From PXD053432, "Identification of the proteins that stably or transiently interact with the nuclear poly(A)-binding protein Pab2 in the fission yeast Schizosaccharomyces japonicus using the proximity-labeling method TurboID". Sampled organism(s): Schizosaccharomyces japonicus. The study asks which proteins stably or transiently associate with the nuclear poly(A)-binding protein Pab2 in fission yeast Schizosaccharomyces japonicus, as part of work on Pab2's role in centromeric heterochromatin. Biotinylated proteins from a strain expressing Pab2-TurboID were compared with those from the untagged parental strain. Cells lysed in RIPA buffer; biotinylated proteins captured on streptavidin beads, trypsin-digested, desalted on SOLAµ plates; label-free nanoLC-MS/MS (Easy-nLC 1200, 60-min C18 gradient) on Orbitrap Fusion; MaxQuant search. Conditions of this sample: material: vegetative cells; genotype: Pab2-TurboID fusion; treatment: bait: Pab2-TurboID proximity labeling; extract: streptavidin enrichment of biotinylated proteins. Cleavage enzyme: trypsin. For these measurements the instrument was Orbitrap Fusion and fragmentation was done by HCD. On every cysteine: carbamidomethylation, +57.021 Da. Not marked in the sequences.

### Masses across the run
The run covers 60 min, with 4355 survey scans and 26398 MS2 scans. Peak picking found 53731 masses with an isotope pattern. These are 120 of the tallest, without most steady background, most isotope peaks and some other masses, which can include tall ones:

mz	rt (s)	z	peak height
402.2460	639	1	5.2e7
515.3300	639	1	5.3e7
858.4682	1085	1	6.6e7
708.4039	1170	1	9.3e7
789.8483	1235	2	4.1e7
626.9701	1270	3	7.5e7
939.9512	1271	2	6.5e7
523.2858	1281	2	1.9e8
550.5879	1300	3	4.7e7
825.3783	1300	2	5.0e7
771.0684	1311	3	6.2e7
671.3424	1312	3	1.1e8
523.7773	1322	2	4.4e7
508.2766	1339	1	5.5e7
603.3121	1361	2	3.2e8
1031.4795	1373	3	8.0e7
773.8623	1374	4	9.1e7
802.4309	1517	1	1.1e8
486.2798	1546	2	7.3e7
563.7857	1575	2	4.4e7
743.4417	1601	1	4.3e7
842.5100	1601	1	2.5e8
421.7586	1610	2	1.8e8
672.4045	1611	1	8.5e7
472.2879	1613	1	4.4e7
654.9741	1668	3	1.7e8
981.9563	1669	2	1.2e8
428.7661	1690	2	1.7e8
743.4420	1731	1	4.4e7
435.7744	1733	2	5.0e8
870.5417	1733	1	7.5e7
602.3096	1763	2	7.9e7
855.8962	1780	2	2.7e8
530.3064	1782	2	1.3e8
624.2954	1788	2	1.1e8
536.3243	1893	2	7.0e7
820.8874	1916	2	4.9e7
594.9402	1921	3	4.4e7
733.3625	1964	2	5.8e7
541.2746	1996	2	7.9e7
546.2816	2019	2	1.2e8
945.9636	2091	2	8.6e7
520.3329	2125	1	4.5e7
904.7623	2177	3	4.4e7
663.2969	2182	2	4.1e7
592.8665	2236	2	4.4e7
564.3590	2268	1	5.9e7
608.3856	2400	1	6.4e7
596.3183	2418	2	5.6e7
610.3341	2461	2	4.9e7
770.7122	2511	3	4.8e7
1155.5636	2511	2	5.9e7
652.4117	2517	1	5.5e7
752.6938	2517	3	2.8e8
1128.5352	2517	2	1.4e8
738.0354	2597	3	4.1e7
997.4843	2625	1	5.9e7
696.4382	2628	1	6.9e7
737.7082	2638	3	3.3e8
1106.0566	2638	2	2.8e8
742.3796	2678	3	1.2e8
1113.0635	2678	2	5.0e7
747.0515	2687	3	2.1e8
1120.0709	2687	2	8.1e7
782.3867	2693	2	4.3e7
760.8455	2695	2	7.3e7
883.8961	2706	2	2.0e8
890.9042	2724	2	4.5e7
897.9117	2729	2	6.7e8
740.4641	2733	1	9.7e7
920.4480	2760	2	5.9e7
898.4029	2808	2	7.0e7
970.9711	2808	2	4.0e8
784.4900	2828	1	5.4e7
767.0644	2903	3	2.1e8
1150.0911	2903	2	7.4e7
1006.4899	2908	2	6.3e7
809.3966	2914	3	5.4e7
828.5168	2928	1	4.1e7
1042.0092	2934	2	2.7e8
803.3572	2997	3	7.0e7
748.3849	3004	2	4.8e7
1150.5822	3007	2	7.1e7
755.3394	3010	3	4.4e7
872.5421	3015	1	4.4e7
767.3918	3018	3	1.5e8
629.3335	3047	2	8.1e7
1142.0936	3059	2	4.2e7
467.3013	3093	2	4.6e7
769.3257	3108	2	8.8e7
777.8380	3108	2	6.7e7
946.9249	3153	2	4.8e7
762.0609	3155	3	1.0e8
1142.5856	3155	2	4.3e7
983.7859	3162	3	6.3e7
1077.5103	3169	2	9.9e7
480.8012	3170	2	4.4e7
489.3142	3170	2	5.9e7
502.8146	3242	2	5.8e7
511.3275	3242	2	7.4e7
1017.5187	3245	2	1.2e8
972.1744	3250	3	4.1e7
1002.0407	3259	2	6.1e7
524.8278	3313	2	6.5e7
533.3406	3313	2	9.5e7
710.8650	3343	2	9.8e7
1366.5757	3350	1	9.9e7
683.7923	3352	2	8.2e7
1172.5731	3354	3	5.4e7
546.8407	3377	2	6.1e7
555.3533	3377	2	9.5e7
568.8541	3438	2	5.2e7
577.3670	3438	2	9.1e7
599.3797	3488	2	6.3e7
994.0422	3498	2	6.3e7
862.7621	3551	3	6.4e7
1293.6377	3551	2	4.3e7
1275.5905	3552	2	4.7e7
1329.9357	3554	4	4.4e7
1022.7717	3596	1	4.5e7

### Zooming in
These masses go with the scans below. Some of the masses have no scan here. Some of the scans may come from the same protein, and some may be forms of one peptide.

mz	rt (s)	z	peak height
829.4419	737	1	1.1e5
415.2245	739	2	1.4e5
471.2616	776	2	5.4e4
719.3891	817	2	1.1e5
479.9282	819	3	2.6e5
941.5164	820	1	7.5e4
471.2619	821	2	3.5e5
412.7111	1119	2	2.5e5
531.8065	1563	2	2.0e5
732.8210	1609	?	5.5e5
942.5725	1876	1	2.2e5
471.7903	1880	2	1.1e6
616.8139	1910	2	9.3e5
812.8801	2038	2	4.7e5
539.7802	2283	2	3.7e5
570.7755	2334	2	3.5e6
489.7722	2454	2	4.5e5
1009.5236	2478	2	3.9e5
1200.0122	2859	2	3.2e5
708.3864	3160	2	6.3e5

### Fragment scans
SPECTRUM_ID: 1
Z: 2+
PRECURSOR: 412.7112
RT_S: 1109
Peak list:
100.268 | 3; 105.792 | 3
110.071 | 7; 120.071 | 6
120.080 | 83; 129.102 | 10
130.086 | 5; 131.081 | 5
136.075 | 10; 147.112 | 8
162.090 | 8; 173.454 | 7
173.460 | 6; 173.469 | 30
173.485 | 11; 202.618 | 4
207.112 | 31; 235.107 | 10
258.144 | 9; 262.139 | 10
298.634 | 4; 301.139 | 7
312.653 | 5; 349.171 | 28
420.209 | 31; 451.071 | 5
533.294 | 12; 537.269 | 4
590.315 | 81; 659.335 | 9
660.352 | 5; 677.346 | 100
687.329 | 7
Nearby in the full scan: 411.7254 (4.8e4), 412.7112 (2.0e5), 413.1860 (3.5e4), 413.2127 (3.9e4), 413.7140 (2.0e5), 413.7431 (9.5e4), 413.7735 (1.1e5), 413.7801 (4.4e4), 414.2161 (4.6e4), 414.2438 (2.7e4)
Best match: FSGLASDK, secure, 99%
Fragment ions: y7 677.346 | Imm-F 120.080 | y6 590.315 | y4 420.209 | a2 207.112 | y3 349.171 | y5 533.294 | y1-H2O 129.102 | y2 262.139 | b2 235.107 | y7-H2O 659.335 | y5-H2O²⁺ 258.144 | y1 147.112 | y1-NH3 130.086

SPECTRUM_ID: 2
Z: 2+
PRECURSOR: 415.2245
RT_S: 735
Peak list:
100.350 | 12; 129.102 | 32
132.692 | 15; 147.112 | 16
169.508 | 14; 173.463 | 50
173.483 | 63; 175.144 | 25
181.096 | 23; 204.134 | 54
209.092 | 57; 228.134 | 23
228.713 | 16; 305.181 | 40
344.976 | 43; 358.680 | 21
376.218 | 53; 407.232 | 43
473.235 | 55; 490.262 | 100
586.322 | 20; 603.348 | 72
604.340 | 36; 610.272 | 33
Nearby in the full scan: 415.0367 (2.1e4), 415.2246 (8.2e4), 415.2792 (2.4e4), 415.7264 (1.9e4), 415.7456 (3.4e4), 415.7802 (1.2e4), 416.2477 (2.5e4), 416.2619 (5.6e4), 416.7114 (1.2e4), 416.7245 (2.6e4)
Best match: EPLNATGK, secure, 99%
Fragment ions: y5 490.262 | y6 603.348 | b2-H2O 209.092 | y5-NH3 473.235 | y2 204.134 | y4 376.218 | y3 305.181 | y1-H2O 129.102 | LN internal 228.134 | y6-NH3 586.322 | y1 147.112

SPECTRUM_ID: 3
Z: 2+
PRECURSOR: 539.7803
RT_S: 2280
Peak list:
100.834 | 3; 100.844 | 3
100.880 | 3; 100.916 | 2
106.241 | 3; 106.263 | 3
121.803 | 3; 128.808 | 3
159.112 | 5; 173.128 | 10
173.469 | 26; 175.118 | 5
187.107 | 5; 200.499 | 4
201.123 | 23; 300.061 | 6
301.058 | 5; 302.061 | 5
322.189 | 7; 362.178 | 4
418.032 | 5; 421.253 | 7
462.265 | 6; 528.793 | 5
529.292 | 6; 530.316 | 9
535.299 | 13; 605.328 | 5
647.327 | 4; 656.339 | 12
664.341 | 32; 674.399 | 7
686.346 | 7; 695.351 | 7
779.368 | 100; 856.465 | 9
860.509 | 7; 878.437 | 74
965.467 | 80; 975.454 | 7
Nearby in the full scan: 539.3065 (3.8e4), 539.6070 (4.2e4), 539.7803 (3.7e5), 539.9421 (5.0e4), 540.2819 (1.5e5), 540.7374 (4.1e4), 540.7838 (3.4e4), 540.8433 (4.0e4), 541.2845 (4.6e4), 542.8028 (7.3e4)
Best match: LSVDENVFR, secure, 99%
Fragment ions: y6 779.368 | y8 965.467 | y7 878.437 | y5 664.341 | b2 201.123 | y4 535.299 | a2 173.128 | y2 322.189 | y3 421.253 | SV internal 187.107 | SV-CO internal 159.112 | y1 175.118

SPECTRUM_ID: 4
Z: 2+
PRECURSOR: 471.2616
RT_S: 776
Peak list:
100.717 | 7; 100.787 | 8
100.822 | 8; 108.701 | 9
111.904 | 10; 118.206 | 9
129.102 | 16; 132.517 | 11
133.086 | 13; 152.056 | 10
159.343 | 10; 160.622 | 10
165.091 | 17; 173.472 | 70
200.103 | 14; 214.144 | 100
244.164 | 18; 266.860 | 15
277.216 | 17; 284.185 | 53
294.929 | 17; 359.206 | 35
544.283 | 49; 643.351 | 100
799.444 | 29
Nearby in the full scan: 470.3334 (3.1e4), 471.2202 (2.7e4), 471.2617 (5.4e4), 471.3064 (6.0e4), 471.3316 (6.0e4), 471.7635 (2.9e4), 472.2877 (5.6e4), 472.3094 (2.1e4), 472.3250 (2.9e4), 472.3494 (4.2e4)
Best match: AAGVVANSPR, secure, 99%
Fragment ions: y6 643.351 | y5 544.283 | y3 359.206 | y8 799.444 | b3 200.103

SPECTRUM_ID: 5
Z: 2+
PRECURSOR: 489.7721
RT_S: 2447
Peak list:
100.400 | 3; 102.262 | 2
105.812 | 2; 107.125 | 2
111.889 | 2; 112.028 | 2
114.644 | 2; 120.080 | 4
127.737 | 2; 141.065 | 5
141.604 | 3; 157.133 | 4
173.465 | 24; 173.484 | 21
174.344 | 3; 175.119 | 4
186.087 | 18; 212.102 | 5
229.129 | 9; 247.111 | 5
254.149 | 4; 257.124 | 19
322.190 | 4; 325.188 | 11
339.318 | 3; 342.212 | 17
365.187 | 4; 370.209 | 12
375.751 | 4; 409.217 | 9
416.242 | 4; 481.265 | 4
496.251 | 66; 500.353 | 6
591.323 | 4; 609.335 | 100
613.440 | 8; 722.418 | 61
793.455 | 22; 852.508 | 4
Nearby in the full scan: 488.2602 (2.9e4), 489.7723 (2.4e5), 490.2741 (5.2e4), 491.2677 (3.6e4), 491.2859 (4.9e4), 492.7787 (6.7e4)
Best match: GGAALLSSFR, secure, 99%
Fragment ions: y5 609.335 | y4 496.251 | y6 722.418 | y7 793.455 | b4 257.124 | b3 186.087 | a5 342.212 | b5 370.209 | a4 229.129 | y3 409.217 | y1 175.119 | y5-H2O 591.323 | Imm-F 120.080 | y2 322.190

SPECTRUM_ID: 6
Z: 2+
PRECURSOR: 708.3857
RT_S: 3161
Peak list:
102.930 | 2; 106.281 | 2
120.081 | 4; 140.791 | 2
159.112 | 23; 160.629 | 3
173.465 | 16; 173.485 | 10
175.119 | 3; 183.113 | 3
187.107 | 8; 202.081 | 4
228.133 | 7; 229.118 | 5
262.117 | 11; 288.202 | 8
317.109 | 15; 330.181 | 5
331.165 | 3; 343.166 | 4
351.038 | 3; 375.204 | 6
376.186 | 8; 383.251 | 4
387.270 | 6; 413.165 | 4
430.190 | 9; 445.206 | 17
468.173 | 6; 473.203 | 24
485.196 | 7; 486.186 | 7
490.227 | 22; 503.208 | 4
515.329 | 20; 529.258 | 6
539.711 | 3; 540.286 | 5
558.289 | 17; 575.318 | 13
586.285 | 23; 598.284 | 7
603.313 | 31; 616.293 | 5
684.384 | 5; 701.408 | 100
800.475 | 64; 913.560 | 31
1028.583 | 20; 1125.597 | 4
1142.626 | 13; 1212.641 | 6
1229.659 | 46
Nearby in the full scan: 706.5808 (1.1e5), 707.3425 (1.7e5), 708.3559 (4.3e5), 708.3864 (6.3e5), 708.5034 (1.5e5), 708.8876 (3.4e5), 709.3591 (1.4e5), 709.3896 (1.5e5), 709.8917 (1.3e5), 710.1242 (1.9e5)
Best match: SVSNDLVWQVIR, secure, 99%
Fragment ions: y5 701.408 | y6 800.475 | y10 1229.659 | y7 913.560 | a2 159.112 | y8 1028.583 | y4 515.329 | SND internal 317.109 | y9 1142.626 | SNDL internal 430.190 | y2 288.202 | b2 187.107 | b5-NH3 486.186 | b6-H2O 598.284 | b5-H2O 485.196 | QV internal 228.133 | y10-NH3 1212.641 | y3 387.270 | b6 616.293 | y5-NH3 684.384 | DL internal 229.118 | b5 503.208 | SN internal 202.081 | y9-NH3 1125.597 | y1 175.119

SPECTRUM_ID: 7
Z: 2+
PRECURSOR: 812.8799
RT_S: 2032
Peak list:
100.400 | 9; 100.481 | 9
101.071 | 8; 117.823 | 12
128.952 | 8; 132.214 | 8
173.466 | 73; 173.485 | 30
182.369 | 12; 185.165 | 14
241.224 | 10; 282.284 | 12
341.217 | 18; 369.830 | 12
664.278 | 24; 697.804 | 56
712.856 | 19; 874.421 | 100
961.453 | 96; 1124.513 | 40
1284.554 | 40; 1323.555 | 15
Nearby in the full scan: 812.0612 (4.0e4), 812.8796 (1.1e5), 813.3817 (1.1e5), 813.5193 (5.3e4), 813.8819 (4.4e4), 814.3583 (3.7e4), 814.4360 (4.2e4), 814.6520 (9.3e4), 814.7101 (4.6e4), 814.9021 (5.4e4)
Best match: VLQCYSPLEGDDTK, probable, 90%
Fragment ions: y8 874.421 | y9 961.453 | y12-H2O²⁺ 697.804 | y11 1284.554 | y10 1124.513 | y6 664.278 | b3 341.217 | a2 185.165 | Imm-Q 101.071

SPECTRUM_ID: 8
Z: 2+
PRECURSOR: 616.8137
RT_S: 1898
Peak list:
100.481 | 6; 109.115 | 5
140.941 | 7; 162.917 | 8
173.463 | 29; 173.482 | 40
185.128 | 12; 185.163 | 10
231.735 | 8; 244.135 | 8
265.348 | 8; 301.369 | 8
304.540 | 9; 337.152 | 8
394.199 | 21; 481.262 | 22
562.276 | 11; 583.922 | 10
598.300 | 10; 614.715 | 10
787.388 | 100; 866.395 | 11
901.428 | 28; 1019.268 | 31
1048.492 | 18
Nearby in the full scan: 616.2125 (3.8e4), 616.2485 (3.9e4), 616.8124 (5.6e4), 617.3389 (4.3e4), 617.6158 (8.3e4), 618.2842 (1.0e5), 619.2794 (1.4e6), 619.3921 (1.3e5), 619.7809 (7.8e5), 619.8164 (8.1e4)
Best match: IAFNPQQCVR, probable, 90%
Fragment ions: y6 787.388 | y7 901.428 | y6²⁺ 394.199 | y8 1048.492 | b2 185.128 | y4 562.276

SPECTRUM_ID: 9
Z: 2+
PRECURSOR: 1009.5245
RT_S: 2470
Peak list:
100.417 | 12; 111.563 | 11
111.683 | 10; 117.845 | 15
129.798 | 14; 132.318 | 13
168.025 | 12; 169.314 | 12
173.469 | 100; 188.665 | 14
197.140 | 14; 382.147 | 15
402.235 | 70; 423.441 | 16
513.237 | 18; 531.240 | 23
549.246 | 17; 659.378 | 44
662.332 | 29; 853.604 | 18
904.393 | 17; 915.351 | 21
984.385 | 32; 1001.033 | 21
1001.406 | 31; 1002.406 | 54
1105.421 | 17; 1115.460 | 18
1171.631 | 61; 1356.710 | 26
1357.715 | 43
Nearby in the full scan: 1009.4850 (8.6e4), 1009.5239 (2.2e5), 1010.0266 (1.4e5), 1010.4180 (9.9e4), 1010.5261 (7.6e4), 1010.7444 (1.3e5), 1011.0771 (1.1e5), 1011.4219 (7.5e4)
Best match: SSSSSLIGQGPASSIGSLPSAK, uncertain, 60%
Fragment ions: y4 402.235 | y13 1171.631 | y7 659.378 | y15 13C 1357.715 | b7 662.332 | y15 1356.710 | b6-H2O 531.240 | b6 549.246

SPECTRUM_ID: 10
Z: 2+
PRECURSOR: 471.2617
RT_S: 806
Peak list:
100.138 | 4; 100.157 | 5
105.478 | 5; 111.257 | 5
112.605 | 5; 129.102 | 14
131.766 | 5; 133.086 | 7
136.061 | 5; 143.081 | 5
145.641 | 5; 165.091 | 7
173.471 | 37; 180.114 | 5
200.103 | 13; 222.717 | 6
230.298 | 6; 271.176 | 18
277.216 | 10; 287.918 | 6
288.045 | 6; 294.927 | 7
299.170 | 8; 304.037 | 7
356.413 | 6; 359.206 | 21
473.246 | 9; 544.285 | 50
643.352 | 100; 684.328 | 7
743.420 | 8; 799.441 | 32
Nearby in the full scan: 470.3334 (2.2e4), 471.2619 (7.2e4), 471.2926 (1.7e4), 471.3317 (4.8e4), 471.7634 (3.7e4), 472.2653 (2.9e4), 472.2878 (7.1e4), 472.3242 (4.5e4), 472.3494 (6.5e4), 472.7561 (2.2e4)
Same precursor as scan 4. Recurring here: scan 4's b3, y3, y5, y6 and y8.
Best match: AAGVVANSPR, secure, 99%
Fragment ions: y6 643.352 | y5 544.285 | y8 799.441 | y3 359.206 | a4 271.176 | b3 200.103 | y4 473.246 | b4 299.170 | b2 143.081

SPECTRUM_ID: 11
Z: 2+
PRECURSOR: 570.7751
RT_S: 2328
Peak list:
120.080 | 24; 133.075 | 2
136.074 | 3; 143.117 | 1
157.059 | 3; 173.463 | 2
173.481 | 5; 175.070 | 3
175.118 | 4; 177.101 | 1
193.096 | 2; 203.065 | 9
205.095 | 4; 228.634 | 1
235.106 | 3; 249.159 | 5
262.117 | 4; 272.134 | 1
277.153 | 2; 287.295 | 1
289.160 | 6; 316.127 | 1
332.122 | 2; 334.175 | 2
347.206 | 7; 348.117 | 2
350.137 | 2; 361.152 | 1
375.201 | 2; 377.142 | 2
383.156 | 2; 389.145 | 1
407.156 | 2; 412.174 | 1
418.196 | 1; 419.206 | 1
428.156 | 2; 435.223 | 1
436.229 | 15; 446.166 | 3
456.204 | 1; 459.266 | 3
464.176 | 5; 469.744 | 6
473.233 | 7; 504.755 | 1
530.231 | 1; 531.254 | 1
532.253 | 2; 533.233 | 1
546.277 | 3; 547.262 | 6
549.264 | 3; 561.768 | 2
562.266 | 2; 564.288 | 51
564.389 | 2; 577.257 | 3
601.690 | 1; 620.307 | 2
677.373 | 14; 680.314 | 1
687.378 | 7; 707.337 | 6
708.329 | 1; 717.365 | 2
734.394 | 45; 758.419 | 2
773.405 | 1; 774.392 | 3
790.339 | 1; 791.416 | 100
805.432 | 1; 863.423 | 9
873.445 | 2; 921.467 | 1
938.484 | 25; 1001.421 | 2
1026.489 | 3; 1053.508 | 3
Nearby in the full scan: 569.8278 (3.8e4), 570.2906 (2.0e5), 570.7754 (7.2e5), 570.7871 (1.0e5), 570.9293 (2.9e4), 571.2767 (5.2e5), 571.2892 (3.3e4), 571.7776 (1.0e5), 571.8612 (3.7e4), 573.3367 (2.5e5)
Best match: SDFGGIQFNR, secure, 99%
Fragment ions: y7 791.416 | y4 564.288 | y6 734.394 | y8 938.484 | Imm-F 120.080 | y3 436.229 | y5 677.373 | b2 203.065 | y4-NH3 547.262 | y8²⁺ 469.744 | y2 289.160 | b5 464.176 | y1 175.118 | FG internal 205.095 | FN internal 262.117 | a2 175.070 | b5-H2O 446.166 | a6 549.264 | y7-NH3 774.392 | y4-H2O 546.277 | y9 1053.508 | b6 577.257 | b3-H2O 332.122 | y6-NH3 717.365 | b4 407.156 | FGGI internal 375.201 | b3 350.137 | precursor-NH3²⁺ 562.266 | precursor-H2O²⁺ 561.768 | DFGG internal 377.142 | y3-NH3 419.206 | y2-NH3 272.134 | b4-H2O 389.145 | FG-CO internal 177.101

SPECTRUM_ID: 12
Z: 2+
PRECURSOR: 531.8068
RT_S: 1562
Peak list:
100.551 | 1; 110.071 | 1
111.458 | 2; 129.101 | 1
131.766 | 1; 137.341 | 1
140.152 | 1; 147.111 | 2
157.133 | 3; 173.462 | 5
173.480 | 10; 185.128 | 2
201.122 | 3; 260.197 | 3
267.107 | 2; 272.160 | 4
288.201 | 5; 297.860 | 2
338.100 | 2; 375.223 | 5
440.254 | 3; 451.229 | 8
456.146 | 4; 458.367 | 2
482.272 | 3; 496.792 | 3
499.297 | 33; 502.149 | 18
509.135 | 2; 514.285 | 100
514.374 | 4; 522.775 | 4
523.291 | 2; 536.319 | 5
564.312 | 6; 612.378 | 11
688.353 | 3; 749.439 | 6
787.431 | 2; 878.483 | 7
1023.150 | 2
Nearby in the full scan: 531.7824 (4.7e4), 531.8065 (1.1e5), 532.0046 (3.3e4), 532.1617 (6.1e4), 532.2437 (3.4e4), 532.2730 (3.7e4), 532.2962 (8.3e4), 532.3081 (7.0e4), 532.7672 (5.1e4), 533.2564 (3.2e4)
Best match: ALEHIPLNR, secure, 98%
Fragment ions: y4 499.297 | y5 612.378 | b4 451.229 | y7 878.483 | y6 749.439 | b5 564.312 | y6²⁺ 375.223 | a5 536.319 | a2 157.133 | y4-NH3 482.272 | precursor-NH3²⁺ 523.291 | b2 185.128 | Imm-H 110.071

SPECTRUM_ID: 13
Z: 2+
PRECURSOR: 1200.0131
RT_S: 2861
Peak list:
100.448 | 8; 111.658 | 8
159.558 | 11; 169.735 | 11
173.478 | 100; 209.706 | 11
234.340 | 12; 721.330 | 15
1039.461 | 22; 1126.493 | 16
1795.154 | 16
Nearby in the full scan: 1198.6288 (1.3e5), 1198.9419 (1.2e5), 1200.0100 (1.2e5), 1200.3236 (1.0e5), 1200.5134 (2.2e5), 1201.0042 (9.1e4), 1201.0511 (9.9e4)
Best match: GGGFGGGSSFGGGSGFSGGGFGGGGFGGGR, uncertain, 60%
Fragment ions: y13 1039.461 | y14 1126.493 | y9 721.330

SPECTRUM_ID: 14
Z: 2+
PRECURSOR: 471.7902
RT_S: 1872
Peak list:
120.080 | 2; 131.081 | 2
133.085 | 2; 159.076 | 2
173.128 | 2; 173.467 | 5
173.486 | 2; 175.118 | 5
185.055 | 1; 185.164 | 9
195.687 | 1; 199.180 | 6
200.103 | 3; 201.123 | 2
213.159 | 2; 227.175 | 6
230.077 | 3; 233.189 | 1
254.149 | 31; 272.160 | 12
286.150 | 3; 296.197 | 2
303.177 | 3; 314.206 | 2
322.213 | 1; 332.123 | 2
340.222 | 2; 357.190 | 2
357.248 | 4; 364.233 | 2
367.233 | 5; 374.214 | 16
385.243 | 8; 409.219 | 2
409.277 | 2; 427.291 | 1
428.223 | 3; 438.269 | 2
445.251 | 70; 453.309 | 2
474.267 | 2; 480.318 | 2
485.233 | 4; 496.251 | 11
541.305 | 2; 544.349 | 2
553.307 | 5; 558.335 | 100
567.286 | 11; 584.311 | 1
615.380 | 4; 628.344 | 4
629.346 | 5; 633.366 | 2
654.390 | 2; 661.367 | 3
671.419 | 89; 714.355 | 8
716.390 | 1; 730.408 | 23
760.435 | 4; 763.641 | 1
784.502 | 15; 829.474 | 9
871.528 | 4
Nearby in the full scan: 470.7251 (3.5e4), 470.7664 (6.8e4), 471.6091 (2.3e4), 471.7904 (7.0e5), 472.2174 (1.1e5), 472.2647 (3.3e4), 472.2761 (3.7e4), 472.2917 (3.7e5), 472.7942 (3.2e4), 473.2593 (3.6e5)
Best match: ASILLAAQR, secure, 99%
Fragment ions: y5 558.335 | y6 671.419 | y4 445.251 | b3-H2O 254.149 | y3 374.214 | y7 784.502 | b3 272.160 | b4 385.243 | IL-CO internal 199.180 | IL internal 227.175 | y1 175.118 | b4-H2O 367.233 | a4 357.248 | y8 871.528 | AQ internal 200.103 | y2-NH3 286.150 | y4-NH3 428.223 | y2 303.177 | y3-NH3 357.190 | SI-CO internal 173.128 | y5-NH3 541.305 | SIL internal 314.206 | y6-NH3 654.390 | SI internal 201.123 | b2 159.076 | b5-H2O 480.318 | SIL-H2O internal 296.197 | a2 131.081 | SILL internal 427.291

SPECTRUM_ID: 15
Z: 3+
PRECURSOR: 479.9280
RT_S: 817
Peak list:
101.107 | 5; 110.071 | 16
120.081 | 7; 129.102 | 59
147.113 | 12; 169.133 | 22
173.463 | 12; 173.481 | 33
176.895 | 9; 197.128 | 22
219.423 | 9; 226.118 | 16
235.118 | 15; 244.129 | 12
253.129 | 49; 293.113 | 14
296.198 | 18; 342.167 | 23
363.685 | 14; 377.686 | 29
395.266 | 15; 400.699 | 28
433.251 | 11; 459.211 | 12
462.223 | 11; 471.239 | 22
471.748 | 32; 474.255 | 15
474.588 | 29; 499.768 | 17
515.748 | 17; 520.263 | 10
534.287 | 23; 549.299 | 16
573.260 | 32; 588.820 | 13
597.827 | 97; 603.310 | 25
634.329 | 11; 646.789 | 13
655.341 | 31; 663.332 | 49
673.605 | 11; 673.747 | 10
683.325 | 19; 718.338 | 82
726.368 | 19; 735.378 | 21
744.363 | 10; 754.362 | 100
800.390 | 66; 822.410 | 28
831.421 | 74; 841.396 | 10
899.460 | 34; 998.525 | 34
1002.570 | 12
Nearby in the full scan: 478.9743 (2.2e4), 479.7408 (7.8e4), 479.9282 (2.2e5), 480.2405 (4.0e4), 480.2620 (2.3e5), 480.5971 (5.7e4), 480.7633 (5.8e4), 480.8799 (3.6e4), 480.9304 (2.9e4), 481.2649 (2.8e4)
Best match: KDPVVVHETQSAK, secure, 99%
Fragment ions: y11²⁺ 597.827 | y7 800.390 | y1-H2O 129.102 | y6 663.332 | y9 998.525 | y8 899.460 | y12²⁺ 655.341 | y7²⁺ 400.699 | y5 534.287 | PVV internal 296.198 | y9²⁺ 499.768 | Imm-H 110.071 | y10²⁺ 549.299 | b2-H2O 226.118 | precursor-NH3³⁺ 474.255 | PVVV internal 395.266 | y11-H2O²⁺ 588.820 | b2 244.129 | y1 147.113 | a1 101.107

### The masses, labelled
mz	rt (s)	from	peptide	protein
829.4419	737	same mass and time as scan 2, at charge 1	EPLNATGK	rpl44
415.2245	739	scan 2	EPLNATGK	rpl44
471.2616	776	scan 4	AAGVVANSPR	rpl44
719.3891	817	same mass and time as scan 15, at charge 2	KDPVVVHETQSAK	tsr401
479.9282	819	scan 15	KDPVVVHETQSAK	tsr401
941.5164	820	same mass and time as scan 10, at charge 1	AAGVVANSPR	rpl44
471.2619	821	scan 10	AAGVVANSPR	rpl44
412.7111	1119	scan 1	FSGLASDK	rpl44
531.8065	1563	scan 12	ALEHIPLNR	puf3
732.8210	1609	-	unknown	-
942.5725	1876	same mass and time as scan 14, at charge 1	ASILLAAQR	rpl44
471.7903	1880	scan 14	ASILLAAQR	rpl44
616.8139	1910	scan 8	IAFNPQQCVR	tsr401
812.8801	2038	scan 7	VLQCYSPLEGDDTK	tsr401
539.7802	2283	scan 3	LSVDENVFR	puf3
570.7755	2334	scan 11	SDFGGIQFNR	rpl44
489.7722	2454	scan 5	GGAALLSSFR	tsr401
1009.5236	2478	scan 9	SSSSSLIGQGPASSIGSLPSAK (uncertain)	puf3, if the peptide is right
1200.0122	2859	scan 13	GGGFGGGSSFGGGSGFSGGGFGGGGFGGGR (uncertain)	KRT2 of Homo sapiens (or a close relative), a contaminant, if the peptide is right
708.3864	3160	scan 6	SVSNDLVWQVIR	rpl44

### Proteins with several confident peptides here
- Scans 1, 2, 4, 6, 10, 11 and 14: 6 peptides of 60S ribosomal protein L28/L44 (rpl44, B6JWF0). These scans cover residues 2-13, 23-40, 45-62 and 120-128 of its 133 residues.
- Scans 3 and 12: 2 peptides of Pumilio homology domain family member 3 (puf3, B6JWB2). These scans cover residues 156-164 and 595-603 of its 840 residues. Scan 9 may belong here too.
- Scans 5, 7, 8 and 15: 4 peptides of Programmed cell death protein (tsr401, B6K1I1). These scans cover residues 62-75, 183-195, 272-281 and 285-294 of its 376 residues.